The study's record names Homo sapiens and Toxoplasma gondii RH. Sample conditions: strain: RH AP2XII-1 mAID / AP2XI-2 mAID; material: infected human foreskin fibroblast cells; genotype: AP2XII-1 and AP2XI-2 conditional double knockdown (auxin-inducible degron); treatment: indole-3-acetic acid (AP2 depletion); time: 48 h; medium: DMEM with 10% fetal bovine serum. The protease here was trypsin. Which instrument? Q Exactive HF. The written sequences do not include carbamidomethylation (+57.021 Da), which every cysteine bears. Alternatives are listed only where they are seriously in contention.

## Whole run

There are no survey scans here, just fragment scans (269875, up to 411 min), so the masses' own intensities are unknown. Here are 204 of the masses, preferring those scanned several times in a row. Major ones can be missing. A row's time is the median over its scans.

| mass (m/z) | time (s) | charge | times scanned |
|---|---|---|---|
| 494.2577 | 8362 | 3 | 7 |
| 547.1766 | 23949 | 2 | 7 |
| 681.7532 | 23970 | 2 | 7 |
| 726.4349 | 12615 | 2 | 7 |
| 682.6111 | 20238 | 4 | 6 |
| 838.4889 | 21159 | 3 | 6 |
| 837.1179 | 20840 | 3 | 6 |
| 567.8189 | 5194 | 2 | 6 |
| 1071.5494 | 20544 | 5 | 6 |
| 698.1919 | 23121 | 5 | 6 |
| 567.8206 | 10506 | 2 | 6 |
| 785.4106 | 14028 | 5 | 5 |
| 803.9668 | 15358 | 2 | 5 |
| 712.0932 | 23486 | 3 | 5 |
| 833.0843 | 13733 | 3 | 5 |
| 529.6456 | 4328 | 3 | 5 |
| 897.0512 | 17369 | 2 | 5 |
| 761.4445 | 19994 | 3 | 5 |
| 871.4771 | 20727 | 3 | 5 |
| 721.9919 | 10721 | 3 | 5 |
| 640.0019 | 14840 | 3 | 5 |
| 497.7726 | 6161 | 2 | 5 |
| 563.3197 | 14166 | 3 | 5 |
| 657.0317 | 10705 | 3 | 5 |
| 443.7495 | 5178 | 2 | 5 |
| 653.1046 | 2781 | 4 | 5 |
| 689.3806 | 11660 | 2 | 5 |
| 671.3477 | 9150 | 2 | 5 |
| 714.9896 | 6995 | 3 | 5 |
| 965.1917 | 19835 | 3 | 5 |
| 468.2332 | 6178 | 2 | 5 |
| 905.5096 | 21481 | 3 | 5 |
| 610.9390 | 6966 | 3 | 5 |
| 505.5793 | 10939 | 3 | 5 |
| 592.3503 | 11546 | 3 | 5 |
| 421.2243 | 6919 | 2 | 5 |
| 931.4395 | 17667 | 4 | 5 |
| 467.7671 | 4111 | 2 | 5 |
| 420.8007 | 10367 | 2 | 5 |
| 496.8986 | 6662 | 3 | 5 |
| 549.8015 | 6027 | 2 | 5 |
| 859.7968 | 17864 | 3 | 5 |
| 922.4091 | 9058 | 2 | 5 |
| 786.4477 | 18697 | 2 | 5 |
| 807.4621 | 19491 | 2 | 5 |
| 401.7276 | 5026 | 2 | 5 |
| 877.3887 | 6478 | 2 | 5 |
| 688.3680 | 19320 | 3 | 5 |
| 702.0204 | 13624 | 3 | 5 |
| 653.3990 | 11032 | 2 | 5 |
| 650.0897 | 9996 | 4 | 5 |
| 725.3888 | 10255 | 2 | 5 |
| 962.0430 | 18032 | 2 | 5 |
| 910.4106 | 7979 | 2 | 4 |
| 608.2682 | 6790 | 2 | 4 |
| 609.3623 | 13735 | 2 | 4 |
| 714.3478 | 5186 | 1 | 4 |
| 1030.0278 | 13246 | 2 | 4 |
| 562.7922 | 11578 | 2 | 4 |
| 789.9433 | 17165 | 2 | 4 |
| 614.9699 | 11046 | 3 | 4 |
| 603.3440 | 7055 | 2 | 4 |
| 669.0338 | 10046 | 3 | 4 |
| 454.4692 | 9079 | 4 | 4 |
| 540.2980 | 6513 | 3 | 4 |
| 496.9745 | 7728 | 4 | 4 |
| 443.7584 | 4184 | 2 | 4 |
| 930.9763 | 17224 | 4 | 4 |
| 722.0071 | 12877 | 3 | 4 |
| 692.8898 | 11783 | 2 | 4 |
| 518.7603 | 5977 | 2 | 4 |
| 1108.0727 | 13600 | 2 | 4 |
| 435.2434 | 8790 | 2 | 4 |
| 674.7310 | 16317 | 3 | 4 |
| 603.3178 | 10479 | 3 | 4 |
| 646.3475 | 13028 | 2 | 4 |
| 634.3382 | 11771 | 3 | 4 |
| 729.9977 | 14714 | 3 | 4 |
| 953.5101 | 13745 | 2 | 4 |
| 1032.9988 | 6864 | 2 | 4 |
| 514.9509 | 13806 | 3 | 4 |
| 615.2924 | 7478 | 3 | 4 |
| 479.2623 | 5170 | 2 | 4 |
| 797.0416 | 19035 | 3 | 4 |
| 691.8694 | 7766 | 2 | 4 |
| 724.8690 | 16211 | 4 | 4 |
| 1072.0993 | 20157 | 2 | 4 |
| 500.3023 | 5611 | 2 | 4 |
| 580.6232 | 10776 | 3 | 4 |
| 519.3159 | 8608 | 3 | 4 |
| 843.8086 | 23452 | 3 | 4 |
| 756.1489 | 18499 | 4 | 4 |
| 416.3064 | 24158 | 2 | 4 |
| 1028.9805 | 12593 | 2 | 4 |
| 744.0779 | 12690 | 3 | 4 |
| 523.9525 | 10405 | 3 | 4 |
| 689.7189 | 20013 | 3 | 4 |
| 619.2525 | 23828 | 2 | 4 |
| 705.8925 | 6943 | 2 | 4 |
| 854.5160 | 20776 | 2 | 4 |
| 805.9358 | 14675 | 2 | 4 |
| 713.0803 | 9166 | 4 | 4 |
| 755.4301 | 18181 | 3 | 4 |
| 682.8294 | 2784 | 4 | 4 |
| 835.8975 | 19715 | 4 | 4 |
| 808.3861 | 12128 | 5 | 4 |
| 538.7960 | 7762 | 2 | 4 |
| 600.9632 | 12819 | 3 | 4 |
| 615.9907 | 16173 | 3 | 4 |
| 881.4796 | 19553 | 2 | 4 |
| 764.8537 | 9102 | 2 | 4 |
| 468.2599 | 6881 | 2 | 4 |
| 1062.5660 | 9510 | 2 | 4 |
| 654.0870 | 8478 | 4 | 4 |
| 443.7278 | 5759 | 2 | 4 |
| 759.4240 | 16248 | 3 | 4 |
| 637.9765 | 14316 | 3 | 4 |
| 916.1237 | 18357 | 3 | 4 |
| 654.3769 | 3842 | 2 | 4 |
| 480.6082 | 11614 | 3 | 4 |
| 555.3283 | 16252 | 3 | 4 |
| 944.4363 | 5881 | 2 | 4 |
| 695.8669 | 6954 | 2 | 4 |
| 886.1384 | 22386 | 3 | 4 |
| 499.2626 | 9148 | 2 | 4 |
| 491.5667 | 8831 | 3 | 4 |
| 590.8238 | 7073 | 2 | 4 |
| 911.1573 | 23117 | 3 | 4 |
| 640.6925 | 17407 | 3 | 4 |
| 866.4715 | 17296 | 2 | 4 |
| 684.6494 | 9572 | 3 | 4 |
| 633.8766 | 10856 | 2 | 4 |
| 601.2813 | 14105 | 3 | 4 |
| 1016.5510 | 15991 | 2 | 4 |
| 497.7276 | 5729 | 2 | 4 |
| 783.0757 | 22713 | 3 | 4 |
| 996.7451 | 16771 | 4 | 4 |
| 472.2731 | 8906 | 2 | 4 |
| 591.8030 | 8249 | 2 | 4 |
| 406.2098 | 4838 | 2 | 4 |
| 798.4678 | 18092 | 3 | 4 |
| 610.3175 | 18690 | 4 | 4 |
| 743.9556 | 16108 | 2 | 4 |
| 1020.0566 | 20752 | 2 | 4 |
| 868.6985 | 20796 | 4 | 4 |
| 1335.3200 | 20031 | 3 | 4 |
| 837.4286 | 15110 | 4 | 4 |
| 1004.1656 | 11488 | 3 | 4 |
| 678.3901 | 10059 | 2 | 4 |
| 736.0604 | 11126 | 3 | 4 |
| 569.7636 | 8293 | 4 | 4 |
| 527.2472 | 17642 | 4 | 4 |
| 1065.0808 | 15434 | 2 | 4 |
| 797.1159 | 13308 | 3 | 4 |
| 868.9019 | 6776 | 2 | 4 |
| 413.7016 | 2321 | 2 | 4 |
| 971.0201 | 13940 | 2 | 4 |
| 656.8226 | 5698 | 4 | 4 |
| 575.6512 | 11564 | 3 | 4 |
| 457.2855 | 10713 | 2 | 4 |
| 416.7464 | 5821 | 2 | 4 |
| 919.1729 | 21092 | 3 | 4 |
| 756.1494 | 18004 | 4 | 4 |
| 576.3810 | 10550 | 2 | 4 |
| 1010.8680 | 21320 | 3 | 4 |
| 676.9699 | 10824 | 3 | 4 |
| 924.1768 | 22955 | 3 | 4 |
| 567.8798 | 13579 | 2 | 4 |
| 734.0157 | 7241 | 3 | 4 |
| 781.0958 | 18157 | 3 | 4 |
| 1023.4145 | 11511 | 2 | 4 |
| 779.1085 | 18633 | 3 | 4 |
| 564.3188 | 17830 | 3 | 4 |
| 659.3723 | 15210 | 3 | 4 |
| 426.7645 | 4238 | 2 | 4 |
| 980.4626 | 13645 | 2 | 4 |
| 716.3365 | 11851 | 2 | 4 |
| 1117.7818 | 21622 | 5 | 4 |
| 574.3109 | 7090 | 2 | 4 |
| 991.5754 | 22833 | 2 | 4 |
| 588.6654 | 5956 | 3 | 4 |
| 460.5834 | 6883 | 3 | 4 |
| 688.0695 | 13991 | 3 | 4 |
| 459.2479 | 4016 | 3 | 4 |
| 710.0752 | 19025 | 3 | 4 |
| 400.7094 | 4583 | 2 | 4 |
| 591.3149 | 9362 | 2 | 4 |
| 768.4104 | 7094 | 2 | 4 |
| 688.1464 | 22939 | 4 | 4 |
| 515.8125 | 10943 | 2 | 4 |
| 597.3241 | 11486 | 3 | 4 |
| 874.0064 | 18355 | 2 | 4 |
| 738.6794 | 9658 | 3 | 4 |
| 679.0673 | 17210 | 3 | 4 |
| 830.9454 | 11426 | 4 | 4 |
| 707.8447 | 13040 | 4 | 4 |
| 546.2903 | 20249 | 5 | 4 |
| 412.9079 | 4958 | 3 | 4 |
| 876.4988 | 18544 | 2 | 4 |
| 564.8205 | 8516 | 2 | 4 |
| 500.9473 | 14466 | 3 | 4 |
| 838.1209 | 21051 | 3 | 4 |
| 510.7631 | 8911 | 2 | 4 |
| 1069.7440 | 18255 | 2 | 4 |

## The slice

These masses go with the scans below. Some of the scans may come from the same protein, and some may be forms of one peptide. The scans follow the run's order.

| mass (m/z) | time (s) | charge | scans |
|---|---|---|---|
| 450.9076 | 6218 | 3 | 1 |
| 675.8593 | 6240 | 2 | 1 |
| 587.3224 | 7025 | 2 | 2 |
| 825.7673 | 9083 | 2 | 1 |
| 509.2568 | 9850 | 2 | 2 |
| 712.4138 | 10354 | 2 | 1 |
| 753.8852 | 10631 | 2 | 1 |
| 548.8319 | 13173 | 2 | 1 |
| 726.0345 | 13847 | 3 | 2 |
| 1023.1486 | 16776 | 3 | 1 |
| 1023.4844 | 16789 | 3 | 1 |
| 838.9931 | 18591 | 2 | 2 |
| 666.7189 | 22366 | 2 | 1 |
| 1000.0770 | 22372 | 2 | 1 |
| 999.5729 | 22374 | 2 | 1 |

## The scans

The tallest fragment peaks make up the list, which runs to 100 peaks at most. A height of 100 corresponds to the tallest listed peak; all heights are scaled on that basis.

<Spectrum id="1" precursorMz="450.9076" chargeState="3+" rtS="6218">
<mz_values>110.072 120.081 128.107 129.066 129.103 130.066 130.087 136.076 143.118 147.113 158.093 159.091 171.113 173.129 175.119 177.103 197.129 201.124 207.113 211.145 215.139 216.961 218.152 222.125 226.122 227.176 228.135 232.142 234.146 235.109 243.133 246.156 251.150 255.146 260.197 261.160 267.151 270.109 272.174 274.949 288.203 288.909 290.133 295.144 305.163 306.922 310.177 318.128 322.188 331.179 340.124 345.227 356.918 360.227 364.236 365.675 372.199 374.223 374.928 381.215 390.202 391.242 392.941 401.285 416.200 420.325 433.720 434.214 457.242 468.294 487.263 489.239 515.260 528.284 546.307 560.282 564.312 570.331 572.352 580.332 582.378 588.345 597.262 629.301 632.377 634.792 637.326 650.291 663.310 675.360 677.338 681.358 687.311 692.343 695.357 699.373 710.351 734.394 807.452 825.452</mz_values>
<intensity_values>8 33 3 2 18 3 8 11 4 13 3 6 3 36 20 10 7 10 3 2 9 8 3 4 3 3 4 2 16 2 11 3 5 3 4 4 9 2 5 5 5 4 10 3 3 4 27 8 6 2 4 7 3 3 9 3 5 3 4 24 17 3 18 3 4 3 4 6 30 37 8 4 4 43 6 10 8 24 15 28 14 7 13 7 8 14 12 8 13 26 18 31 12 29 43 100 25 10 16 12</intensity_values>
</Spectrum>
Possible sequences:
- LLHSDSGLFFSK (firm, 99%)
From: HEAT repeat containing protein (BN1205_100800, A0A0F7V5I0, Toxoplasma gondii)
Peak identities: {"528.284": "y4", "120.081": "imm F", "681.358": "y6-NH3", "692.343": "b7-H2O", "710.351": "b7", "381.215": "y3", "129.103": "y1-H2O", "234.146": "y2", "147.113": "y1", "364.236": "b3", "130.087": "y1-NH3", "110.072": "imm H", "340.124": "int. HSD", "227.176": "b2"}

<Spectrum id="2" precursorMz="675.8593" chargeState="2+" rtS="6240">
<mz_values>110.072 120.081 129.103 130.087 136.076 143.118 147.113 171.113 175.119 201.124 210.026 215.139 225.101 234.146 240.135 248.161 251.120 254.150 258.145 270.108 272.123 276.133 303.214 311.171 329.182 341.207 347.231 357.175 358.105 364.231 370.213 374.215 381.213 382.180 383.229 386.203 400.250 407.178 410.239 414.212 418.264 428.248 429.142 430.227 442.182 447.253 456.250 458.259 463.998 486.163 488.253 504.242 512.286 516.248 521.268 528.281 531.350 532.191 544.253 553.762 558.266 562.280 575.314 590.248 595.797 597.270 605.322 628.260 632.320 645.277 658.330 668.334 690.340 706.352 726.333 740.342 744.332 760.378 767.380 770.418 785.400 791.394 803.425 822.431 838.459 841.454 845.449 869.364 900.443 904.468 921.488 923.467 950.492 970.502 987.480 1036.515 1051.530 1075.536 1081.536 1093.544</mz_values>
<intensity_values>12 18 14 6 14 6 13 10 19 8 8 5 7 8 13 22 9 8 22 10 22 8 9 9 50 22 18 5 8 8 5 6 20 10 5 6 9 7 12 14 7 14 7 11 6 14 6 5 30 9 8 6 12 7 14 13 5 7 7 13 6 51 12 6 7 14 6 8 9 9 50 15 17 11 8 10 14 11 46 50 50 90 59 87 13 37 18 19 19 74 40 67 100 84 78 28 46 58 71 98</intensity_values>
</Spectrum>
The same neutral mass as scan 1, in a different charge state and at about the same time. Shared peaks include that scan's b3, y1, y2, y3 and y4.
Possible sequences:
- LLHSDSGLFFSK (good, 90%)
From: HEAT repeat containing protein (BN1205_100800, A0A0F7V5I0, Toxoplasma gondii)
Peak identities: {"970.502": "b9", "987.480": "y9", "381.213": "y3", "900.443": "y8", "120.081": "imm F", "129.103": "y1-H2O", "147.113": "y1", "528.281": "y4", "553.762": "y10-H2O++", "110.072": "imm H", "364.231": "b3", "234.146": "y2", "130.087": "y1-NH3"}
Likely also present: VAMFLTDSNNIK/2 at m/z 676.85, with b2 171.113, y5 575.314, y6 690.340, y7 791.394, y8 904.468

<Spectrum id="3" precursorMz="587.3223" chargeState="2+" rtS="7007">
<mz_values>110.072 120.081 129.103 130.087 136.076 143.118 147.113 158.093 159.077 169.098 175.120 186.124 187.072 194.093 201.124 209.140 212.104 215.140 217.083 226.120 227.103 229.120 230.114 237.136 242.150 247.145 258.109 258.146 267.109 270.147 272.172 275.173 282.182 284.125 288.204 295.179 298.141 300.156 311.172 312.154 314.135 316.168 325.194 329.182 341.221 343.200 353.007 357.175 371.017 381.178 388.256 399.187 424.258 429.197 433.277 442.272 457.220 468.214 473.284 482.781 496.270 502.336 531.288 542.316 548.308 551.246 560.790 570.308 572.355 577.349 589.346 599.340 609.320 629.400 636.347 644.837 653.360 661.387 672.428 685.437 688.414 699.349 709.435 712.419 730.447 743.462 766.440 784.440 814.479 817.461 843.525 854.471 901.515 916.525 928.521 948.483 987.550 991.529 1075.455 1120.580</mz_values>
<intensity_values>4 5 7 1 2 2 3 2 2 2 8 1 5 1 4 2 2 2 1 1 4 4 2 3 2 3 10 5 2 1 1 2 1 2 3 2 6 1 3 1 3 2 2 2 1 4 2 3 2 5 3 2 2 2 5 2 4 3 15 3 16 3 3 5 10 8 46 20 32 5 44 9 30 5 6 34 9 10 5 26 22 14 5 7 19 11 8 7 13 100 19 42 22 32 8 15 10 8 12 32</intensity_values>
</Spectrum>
Possible sequences:
- DAAVEVPAFVR (good, 90%)
From: HEAT repeat containing protein (BN1205_100800, A0A0F7V5I0, Toxoplasma gondii)
Peak identities: {"817.461": "y7", "589.346": "y5", "916.525": "y8", "688.414": "y6", "258.109": "b3", "175.120": "y1", "187.072": "b2", "120.081": "imm F", "468.214": "b5-H2O", "357.175": "b4", "242.150": "int. AAV", "159.077": "a2", "295.179": "y5++", "230.114": "a3", "158.093": "y1-NH3", "316.168": "int. PAF", "329.182": "a4", "300.156": "int. AVE"}
Likely also present: HVYGIECSEIVNIAR/3 at m/z 587.30, with b2 237.136, b4 457.220, y4 473.284, b5 570.308, y5 572.355, y6 685.437, b6 699.349, y7 814.479, y8 901.515, b9 1075.455

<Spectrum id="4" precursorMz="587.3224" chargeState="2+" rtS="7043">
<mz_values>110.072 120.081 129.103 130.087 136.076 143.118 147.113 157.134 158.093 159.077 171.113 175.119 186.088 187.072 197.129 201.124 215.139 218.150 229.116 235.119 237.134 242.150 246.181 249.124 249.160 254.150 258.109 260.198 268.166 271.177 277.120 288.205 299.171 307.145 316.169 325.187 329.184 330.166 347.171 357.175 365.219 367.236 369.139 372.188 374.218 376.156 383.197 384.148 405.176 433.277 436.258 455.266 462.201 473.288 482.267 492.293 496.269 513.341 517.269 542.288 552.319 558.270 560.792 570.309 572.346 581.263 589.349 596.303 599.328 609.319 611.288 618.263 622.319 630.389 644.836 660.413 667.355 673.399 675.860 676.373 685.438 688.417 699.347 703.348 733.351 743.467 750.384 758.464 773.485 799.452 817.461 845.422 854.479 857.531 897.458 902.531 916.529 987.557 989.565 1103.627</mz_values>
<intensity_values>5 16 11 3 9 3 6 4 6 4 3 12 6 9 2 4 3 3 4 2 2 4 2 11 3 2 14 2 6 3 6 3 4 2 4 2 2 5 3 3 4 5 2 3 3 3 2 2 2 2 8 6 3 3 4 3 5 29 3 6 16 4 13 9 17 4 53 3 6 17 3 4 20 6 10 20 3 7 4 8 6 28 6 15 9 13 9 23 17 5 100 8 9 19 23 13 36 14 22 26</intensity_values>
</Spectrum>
Same precursor as scan 3. The peaks in common include scan 3's b2, b3, b4, y1, y5, y6, y7 and y8.
Possible sequences:
- DAAVEVPAFVR (good, 90%)
From: HEAT repeat containing protein (BN1205_100800, A0A0F7V5I0, Toxoplasma gondii)
Peak identities: {"817.461": "y7", "589.349": "y5", "916.529": "y8", "688.417": "y6", "120.081": "imm F", "987.557": "y9", "258.109": "b3", "175.119": "y1", "187.072": "b2", "158.093": "y1-NH3", "268.166": "int. VPA", "799.452": "y7-H2O", "242.150": "int. AAV", "316.169": "int. PAF", "159.077": "a2", "492.293": "y4", "357.175": "b4", "329.184": "a4"}
Likely also present: FEFQADAFAK/2 at m/z 587.28, with y1 147.113, y2 218.150, b2 277.120, y3 365.219, y4 436.258, y6 622.319, y7 750.384

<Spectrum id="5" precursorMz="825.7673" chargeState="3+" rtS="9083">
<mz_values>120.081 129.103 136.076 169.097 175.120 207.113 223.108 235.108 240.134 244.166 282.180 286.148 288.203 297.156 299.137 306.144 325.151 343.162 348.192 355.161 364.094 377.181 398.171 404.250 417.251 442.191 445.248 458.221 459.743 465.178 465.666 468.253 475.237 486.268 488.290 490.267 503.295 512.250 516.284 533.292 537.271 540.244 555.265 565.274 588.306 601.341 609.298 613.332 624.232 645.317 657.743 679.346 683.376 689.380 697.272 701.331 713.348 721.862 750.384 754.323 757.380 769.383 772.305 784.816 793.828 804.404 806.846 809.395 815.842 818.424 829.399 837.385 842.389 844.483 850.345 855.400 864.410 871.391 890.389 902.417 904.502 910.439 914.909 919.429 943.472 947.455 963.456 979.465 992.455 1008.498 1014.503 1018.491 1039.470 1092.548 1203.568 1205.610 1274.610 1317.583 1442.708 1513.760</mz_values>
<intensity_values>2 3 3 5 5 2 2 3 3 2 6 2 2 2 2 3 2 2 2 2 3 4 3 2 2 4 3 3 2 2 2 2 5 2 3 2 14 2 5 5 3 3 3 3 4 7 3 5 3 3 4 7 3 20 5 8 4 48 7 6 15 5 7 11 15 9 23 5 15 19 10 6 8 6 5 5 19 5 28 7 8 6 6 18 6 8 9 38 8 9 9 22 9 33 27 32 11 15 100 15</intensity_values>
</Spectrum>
Possible sequences:
- LVPALYAYAAPAAGQVDDGVEKEK (good, 90%)
From: HEAT repeat containing protein (BN1205_100800, A0A0F7V5I0, Toxoplasma gondii)
Peak identities: {"1442.708": "y14", "721.862": "y14++", "1203.568": "y11", "1018.491": "y9", "689.380": "y6", "919.429": "y8", "1513.760": "y15", "757.380": "y15++", "1274.610": "y12", "804.404": "y7", "679.346": "int. PALYAY", "902.417": "y8-NH3", "282.180": "int. PAL", "516.284": "int. PALYA", "533.292": "y4", "713.348": "y14-NH3++", "377.181": "int. AYAA", "136.076": "imm Y", "565.274": "y10-NH3++", "398.171": "int. YAY", "306.144": "int. AYA", "129.103": "y1-H2O", "240.134": "int. AAP", "343.162": "int. QVD", "297.156": "int. PAAG", "348.192": "int. ALY", "404.250": "y3"}

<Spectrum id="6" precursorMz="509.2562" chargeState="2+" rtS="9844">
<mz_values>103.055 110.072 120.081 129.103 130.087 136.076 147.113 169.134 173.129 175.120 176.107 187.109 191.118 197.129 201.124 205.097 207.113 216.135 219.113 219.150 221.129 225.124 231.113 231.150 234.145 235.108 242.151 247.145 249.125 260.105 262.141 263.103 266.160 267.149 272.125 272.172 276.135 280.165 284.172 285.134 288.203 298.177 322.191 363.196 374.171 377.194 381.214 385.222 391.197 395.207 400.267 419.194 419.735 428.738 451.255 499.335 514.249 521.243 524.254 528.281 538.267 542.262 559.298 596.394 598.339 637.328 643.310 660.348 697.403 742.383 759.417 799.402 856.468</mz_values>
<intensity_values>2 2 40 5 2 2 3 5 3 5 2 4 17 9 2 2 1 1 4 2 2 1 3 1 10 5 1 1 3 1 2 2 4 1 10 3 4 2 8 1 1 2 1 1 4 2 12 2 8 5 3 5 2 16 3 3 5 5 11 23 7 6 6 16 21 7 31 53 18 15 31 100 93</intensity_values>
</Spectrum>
Possible sequences:
- AFGVDFFSK (firm, 99%)
From: HEAT repeat containing protein (BN1205_100800, A0A0F7V5I0, Toxoplasma gondii)
Peak identities: {"799.402": "y7", "120.081": "imm F", "643.310": "y5", "528.281": "y4", "191.118": "a2", "742.383": "y6", "381.214": "y3", "272.125": "int. GVD", "234.145": "y2", "391.197": "y7-H2O++", "419.194": "int. FGVD", "129.103": "y1-H2O", "276.135": "b3", "219.113": "b2", "147.113": "y1", "130.087": "y1-NH3", "216.135": "y2-H2O"}

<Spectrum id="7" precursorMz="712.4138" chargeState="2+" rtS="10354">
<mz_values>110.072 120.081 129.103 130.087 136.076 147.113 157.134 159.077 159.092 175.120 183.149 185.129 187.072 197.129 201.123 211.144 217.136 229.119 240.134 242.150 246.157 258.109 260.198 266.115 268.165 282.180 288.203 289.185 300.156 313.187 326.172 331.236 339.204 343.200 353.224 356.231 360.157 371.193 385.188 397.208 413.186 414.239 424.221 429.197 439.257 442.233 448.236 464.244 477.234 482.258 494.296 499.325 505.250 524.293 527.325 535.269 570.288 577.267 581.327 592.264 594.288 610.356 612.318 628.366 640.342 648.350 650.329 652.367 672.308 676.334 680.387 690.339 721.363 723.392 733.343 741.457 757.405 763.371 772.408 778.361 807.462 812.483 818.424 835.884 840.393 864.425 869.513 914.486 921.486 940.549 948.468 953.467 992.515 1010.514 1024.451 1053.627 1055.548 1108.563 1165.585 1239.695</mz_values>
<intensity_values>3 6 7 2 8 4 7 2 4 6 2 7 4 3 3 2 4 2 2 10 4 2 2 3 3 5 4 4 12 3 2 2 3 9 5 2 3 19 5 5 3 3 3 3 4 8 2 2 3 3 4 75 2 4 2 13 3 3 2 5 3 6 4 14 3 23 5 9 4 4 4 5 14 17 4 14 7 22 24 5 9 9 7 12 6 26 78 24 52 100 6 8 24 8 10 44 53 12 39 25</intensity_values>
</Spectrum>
Possible sequences:
- ALGEIAGALEPLAAK (firm, 99%)
From: HEAT repeat containing protein (BN1205_100800, A0A0F7V5I0, Toxoplasma gondii)
Peak identities: {"940.549": "y10", "869.513": "y9", "499.325": "y5", "1053.627": "y11", "1239.695": "y13", "371.193": "b4", "741.457": "y7", "628.366": "y6", "300.156": "int. LGE", "242.150": "b3", "812.483": "y8", "343.200": "a4", "185.129": "b2", "157.134": "a2", "129.103": "y1-H2O", "610.356": "y6-H2O", "282.180": "int. PLA", "147.113": "y1", "289.185": "y3", "313.187": "int. IAGA", "201.123": "y2-NH3", "130.087": "y1-NH3", "527.325": "y11++"}

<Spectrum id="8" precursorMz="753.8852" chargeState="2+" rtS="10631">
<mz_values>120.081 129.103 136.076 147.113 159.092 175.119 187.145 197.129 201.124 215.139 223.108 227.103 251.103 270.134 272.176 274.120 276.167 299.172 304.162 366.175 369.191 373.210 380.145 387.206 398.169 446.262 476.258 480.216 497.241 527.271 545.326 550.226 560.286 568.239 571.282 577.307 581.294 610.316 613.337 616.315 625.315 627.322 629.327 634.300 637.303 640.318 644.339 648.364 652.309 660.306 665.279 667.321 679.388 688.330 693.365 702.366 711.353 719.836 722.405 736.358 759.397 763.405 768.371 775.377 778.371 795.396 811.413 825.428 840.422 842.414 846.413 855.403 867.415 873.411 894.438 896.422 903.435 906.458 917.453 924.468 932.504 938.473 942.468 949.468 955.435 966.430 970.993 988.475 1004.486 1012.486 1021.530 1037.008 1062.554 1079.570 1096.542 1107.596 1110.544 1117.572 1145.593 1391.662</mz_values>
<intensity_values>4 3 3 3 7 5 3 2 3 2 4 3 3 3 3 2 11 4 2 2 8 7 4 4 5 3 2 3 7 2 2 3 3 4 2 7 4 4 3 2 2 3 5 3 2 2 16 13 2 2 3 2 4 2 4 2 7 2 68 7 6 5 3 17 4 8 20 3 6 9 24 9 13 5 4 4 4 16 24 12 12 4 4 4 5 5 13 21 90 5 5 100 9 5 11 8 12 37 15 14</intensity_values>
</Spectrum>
Possible sequences:
- LSWISAAMGPVDTR with an M+3 precursor (good, 90%)
From: HEAT repeat containing protein (BN1205_100800, A0A0F7V5I0, Toxoplasma gondii)
Peak identities: {"1004.486": "y10", "1117.572": "y11", "846.413": "y8", "917.453": "b9", "775.377": "y7", "644.339": "y6", "276.167": "y2", "842.414": "b8-H2O", "369.191": "b3-H2O", "159.092": "imm W", "175.119": "y1", "387.206": "b3", "201.124": "b2"}

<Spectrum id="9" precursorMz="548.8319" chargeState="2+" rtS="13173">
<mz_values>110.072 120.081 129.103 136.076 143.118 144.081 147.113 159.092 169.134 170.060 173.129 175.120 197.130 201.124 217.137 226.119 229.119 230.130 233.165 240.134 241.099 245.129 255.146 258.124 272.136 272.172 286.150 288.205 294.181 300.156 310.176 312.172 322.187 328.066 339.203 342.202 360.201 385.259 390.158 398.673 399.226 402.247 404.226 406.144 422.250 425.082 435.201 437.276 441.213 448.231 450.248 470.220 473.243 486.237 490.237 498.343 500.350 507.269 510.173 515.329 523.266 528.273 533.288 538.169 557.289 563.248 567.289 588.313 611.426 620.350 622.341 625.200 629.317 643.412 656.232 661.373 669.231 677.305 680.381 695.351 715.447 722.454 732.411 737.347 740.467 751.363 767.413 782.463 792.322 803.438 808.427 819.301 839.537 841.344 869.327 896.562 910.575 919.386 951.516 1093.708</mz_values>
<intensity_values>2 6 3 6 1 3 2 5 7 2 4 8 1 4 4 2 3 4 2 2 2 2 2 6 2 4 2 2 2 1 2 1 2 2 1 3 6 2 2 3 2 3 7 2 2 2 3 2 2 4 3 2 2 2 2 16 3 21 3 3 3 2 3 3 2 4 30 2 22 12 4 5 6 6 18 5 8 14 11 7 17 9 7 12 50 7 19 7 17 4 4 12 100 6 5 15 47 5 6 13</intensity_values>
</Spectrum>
Possible sequences:
- WAVEILLPR (firm, 99%)
From: HEAT repeat containing protein (BN1205_100800, A0A0F7V5I0, Toxoplasma gondii)
Peak identities: {"839.537": "y7", "740.467": "y6", "910.575": "y8", "611.426": "y5", "498.343": "y4", "722.454": "y6-H2O", "175.120": "y1", "258.124": "b2", "159.092": "imm W", "272.172": "y2", "230.130": "a2", "342.202": "int. VEI", "385.259": "y3", "255.146": "y2-NH3", "486.237": "b4", "300.156": "int. AVE"}

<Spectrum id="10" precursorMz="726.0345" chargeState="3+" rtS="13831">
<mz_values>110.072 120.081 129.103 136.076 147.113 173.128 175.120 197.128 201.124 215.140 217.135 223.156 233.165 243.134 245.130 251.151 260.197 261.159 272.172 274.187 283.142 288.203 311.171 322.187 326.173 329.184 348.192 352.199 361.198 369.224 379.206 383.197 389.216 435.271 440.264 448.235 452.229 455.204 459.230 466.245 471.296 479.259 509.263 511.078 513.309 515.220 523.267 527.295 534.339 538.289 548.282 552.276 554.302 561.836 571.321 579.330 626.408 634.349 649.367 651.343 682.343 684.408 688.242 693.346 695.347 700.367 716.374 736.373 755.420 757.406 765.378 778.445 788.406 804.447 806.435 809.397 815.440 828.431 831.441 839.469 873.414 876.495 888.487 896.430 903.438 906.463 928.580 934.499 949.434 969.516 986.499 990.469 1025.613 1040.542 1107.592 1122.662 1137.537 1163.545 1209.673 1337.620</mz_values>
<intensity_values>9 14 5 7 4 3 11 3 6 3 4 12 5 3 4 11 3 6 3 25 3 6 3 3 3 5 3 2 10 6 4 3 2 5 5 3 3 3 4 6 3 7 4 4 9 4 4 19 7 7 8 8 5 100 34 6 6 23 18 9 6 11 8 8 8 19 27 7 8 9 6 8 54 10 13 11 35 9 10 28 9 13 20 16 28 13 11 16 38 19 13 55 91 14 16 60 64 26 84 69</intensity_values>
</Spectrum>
Possible sequences:
- HLQSIFIEAFSDHVYDVR (firm, 99%)
From: HEAT repeat containing protein (BN1205_100800, A0A0F7V5I0, Toxoplasma gondii)
Peak identities: {"1337.620": "y11", "1137.537": "y9", "990.469": "y8", "788.406": "y6", "839.469": "b7", "903.438": "y7", "274.187": "y2", "120.081": "imm F", "223.156": "a2", "175.120": "y1", "251.151": "b2", "361.198": "b3-H2O", "651.343": "y5", "110.072": "imm H", "552.276": "y4", "136.076": "imm Y", "466.245": "b4", "579.330": "b5", "329.184": "int. LQS", "379.206": "b3", "448.235": "b4-H2O", "326.173": "y5++", "348.192": "int. SIF", "311.171": "int. LQS-H2O", "389.216": "y3"}

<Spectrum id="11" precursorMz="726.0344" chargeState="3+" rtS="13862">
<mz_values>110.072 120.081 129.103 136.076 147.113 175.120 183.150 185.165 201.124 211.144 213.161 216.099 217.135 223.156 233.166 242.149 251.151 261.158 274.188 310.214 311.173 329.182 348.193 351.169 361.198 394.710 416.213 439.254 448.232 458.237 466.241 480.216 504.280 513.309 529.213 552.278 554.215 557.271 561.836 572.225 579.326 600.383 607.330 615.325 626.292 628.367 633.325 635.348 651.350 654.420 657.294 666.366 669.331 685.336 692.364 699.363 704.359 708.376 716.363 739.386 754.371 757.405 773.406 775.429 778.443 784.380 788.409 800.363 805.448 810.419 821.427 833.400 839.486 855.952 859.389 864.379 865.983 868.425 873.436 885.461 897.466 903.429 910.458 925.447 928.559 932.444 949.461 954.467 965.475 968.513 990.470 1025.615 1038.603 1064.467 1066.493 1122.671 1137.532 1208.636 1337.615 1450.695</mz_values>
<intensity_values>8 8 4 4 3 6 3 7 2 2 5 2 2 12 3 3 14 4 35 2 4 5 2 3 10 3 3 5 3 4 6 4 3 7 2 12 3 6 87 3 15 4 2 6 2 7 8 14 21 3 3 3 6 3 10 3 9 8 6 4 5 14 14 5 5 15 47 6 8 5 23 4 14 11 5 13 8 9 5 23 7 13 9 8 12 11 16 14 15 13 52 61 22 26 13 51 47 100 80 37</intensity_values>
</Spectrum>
Same precursor as scan 10. The peaks in common include scan 10's y2, y4, y5, y6, y7, y8, y9 and y11.
Possible sequences:
- HLQSIFIEAFSDHVYDVR (firm, 99%)
From: HEAT repeat containing protein (BN1205_100800, A0A0F7V5I0, Toxoplasma gondii)
Peak identities: {"1337.615": "y11", "990.470": "y8", "788.409": "y6", "1137.532": "y9", "1450.695": "y12", "274.188": "y2", "651.350": "y5", "579.326": "b5", "839.486": "b7", "954.467": "y16-H2O++", "251.151": "b2", "903.429": "y7", "968.513": "b8", "223.156": "a2", "552.278": "y4", "361.198": "b3-H2O", "708.376": "b6-H2O", "120.081": "imm F", "633.325": "y5-H2O", "110.072": "imm H", "466.241": "b4", "175.120": "y1", "754.371": "b13-H2O++", "329.182": "int. LQS", "311.173": "int. LQS-H2O", "136.076": "imm Y", "448.232": "b4-H2O", "394.710": "y6++", "348.193": "int. SIF"}

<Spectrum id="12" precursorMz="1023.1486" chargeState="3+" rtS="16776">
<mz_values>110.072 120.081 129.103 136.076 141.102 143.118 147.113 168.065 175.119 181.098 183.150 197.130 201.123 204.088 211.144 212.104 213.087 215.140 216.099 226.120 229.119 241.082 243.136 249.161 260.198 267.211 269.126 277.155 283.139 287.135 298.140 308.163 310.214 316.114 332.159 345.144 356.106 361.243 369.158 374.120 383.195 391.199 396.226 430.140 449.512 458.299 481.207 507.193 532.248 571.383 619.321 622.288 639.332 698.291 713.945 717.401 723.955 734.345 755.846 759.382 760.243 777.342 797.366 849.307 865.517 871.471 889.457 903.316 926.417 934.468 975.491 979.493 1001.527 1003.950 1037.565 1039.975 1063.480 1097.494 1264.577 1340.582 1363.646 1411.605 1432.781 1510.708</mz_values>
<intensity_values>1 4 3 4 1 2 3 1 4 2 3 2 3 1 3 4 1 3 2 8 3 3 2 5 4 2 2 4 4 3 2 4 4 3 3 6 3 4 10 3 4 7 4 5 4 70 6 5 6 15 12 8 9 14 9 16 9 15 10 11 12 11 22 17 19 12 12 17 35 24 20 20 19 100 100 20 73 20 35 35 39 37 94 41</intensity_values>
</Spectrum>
Possible sequences:
- QSACSEDAAQTLEEDPQGLGDFFLPTLK (good, 90%)
From: HEAT repeat containing protein (BN1205_100800, A0A0F7V5I0, Toxoplasma gondii)
Peak identities: {"1037.565": "y9", "1432.781": "y13", "458.299": "y4", "1001.527": "y18-H2O++", "865.517": "y7", "903.316": "b9-NH3", "849.307": "b8", "571.383": "y5", "760.243": "b7-H2O", "430.140": "b4-NH3", "396.226": "int. PQGL", "283.139": "int. PQG", "260.198": "y2", "120.081": "imm F", "361.243": "y3", "316.114": "int. EDA", "374.120": "int. EED", "287.135": "b3", "147.113": "y1", "129.103": "y1-H2O", "269.126": "b3-H2O", "216.099": "b2"}

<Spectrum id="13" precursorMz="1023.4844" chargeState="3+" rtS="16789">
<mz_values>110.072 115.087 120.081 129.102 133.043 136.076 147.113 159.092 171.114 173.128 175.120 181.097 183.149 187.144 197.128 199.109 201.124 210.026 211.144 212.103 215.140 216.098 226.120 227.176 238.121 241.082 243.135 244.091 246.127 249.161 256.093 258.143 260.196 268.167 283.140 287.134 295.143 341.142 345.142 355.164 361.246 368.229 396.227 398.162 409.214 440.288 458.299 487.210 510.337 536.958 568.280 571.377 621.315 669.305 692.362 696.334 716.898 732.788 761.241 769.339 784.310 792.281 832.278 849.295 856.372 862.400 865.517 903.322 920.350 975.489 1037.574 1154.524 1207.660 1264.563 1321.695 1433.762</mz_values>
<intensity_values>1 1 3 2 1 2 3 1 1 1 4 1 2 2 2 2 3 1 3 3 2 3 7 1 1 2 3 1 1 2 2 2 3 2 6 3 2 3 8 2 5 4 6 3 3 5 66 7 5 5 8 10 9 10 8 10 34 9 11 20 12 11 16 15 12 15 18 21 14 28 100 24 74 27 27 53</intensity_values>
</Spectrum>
Possible sequences:
- QSACSEDAAQTLEEDPQGLGDFFLPTLK with an M+1 precursor (good, 90%)
From: HEAT repeat containing protein (BN1205_100800, A0A0F7V5I0, Toxoplasma gondii)
Peak identities: {"1037.574": "y9", "1207.660": "y11", "458.299": "y4", "716.898": "y13++", "903.322": "b9-NH3", "865.517": "y7", "832.278": "b8-NH3", "849.295": "b8", "920.350": "b9", "761.241": "b7-NH3", "571.377": "y5", "226.120": "int. PQ", "396.227": "int. PQGL", "283.140": "int. PQG", "440.288": "y4-H2O", "361.246": "y3", "341.142": "int. DPQ", "287.134": "b3", "120.081": "imm F", "147.113": "y1", "243.135": "int. LE", "211.144": "int. LP", "260.196": "y2", "216.098": "b2", "129.102": "y1-H2O", "295.143": "int. FF", "199.109": "int. PT", "215.140": "int. TL", "187.144": "int. TL-CO", "183.149": "int. LP-CO", "197.128": "int. TL-H2O", "181.097": "int. PT-H2O", "171.114": "int. GL", "133.043": "imm C(cam)"}

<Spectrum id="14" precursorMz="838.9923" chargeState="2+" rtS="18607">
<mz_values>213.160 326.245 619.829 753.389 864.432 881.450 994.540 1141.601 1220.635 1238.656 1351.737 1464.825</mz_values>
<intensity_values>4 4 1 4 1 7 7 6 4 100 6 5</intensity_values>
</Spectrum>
Possible sequences:
- VLLLPFLQSYQLSR (firm, 99%)
From: HEAT repeat containing protein (BN1205_100800, A0A0F7V5I0, Toxoplasma gondii)
Peak identities: {"1238.656": "y10", "994.540": "y8", "881.450": "y7", "1141.601": "y9", "1351.737": "y11", "1464.825": "y12", "213.160": "b2", "1220.635": "y10-H2O", "753.389": "y6", "326.245": "b3", "619.829": "y10++"}

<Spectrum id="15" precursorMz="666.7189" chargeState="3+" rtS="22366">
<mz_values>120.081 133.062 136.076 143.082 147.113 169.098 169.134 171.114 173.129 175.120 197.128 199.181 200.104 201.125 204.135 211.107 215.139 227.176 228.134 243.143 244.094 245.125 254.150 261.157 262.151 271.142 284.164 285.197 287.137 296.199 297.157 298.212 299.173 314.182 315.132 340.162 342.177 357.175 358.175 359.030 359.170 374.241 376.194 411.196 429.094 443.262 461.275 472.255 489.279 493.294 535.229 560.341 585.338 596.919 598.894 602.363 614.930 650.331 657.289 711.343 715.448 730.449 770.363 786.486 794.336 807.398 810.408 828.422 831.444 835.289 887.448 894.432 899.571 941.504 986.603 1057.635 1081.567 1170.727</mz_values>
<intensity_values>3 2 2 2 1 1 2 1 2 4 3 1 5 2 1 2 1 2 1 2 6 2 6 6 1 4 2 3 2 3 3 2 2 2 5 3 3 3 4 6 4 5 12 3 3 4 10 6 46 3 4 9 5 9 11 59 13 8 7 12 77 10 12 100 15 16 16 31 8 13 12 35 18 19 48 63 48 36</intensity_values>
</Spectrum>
Possible sequences:
- AAGAASAQTVLASLALLLNSR (firm, 99%)
From: HEAT repeat containing protein (BN1205_100800, A0A0F7V5I0, Toxoplasma gondii)
Peak identities: {"786.486": "y7", "715.448": "y6", "1057.635": "y10", "602.363": "y5", "1081.567": "b13-H2O", "986.603": "y9", "489.279": "y4", "1170.727": "y11", "828.422": "b10", "941.504": "b11", "899.571": "y8", "810.408": "b10-H2O", "376.194": "y3", "711.343": "b9-H2O", "472.255": "y4-NH3", "585.338": "y5-NH3", "200.104": "b3", "359.170": "y3-NH3", "271.142": "b4", "175.120": "y1", "358.175": "int. ASAQ", "342.177": "b5", "411.196": "b6-H2O", "287.137": "int. SAQ", "298.212": "int. LAL", "227.176": "int. LL", "201.125": "int. TV", "245.125": "y2-NH3", "143.082": "b2", "173.129": "int. TV-CO", "314.182": "a5", "262.151": "y2", "199.181": "int. LL-CO", "228.134": "int. LN"}

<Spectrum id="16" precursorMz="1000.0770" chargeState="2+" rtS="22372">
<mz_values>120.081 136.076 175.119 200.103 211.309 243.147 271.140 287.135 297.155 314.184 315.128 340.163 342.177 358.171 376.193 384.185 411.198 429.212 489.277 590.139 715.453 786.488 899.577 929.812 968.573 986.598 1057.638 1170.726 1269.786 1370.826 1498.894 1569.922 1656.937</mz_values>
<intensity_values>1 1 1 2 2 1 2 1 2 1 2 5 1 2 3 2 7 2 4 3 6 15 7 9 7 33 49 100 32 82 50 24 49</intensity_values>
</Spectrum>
Possible sequences:
- AAGAASAQTVLASLALLLNSR with an M+1 precursor (firm, 99%)
From: HEAT repeat containing protein (BN1205_100800, A0A0F7V5I0, Toxoplasma gondii)
Peak identities: {"1170.726": "y11", "1370.826": "y13", "1498.894": "y14", "1057.638": "y10", "986.598": "y9", "1269.786": "y12", "1569.922": "y15", "786.488": "y7", "411.198": "b6-H2O", "968.573": "y9-H2O", "899.577": "y8", "715.453": "y6", "489.277": "y4", "376.193": "y3", "429.212": "b6", "271.140": "b4", "200.103": "b3", "358.171": "int. ASAQ", "175.119": "y1", "243.147": "a4", "342.177": "b5", "287.135": "int. SAQ", "314.184": "a5"}

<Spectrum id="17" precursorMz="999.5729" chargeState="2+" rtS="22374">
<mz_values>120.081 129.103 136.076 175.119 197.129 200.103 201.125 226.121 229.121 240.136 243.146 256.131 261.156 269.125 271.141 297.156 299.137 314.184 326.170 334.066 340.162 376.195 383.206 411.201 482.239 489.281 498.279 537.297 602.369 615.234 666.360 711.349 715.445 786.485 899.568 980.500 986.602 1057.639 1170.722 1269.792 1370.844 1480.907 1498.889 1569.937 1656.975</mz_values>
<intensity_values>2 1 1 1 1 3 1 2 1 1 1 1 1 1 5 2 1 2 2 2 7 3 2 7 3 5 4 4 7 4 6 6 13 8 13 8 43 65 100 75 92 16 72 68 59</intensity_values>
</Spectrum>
The same neutral mass as scan 15, in a different charge state and at about the same time. Shared peaks include scan 15's y4, y5, y6, y7, y8, y9, y10 and y11.
Possible sequences:
- AAGAASAQTVLASLALLLNSR (firm, 99%)
From: HEAT repeat containing protein (BN1205_100800, A0A0F7V5I0, Toxoplasma gondii)
Peak identities: {"1170.722": "y11", "1370.844": "y13", "1269.792": "y12", "1498.889": "y14", "1569.937": "y15", "1057.639": "y10", "1656.975": "y16", "986.602": "y9", "715.445": "y6", "899.568": "y8", "786.485": "y7", "411.201": "b6-H2O", "602.369": "y5", "711.349": "b9-H2O", "489.281": "y4", "271.141": "b4", "200.103": "b3", "376.195": "y3", "482.239": "b7-H2O", "243.146": "a4", "175.119": "y1", "201.125": "int. TV"}

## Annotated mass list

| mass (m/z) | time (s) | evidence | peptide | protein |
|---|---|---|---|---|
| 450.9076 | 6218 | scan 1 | LLHSDSGLFFSK | HEAT repeat containing protein (A0A0F7V5I0) |
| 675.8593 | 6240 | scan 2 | LLHSDSGLFFSK | HEAT repeat containing protein (A0A0F7V5I0) |
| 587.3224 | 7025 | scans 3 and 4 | DAAVEVPAFVR | HEAT repeat containing protein (A0A0F7V5I0) |
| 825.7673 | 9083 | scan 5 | LVPALYAYAAPAAGQVDDGVEKEK | HEAT repeat containing protein (A0A0F7V5I0) |
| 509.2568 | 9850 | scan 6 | AFGVDFFSK | HEAT repeat containing protein (A0A0F7V5I0) |
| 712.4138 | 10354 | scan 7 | ALGEIAGALEPLAAK | HEAT repeat containing protein (A0A0F7V5I0) |
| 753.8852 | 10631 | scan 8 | LSWISAAMGPVDTR with an M+3 precursor | HEAT repeat containing protein (A0A0F7V5I0) |
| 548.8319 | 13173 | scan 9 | WAVEILLPR | HEAT repeat containing protein (A0A0F7V5I0) |
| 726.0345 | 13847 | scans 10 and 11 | HLQSIFIEAFSDHVYDVR | HEAT repeat containing protein (A0A0F7V5I0) |
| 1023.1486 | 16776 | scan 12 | QSACSEDAAQTLEEDPQGLGDFFLPTLK | HEAT repeat containing protein (A0A0F7V5I0) |
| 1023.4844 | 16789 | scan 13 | QSACSEDAAQTLEEDPQGLGDFFLPTLK with an M+1 precursor | HEAT repeat containing protein (A0A0F7V5I0) |
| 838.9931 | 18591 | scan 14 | VLLLPFLQSYQLSR | HEAT repeat containing protein (A0A0F7V5I0) |
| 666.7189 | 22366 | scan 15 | AAGAASAQTVLASLALLLNSR | HEAT repeat containing protein (A0A0F7V5I0) |
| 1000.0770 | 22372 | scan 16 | AAGAASAQTVLASLALLLNSR with an M+1 precursor | HEAT repeat containing protein (A0A0F7V5I0) |
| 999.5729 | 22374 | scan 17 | AAGAASAQTVLASLALLLNSR | HEAT repeat containing protein (A0A0F7V5I0) |

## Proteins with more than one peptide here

- Scans 1, 2, 3, 4, 5, 6, 7, 8, 9, 10, 11, 12, 13, 14, 15, 16 and 17: 11 peptides of HEAT repeat containing protein (BN1205_100800, A0A0F7V5I0, Toxoplasma gondii). These scans cover residues 36-63, 120-134, 175-186, 192-215, 284-294, 305-332, 503-523, 591-617 and 635-643 of its 773 residues.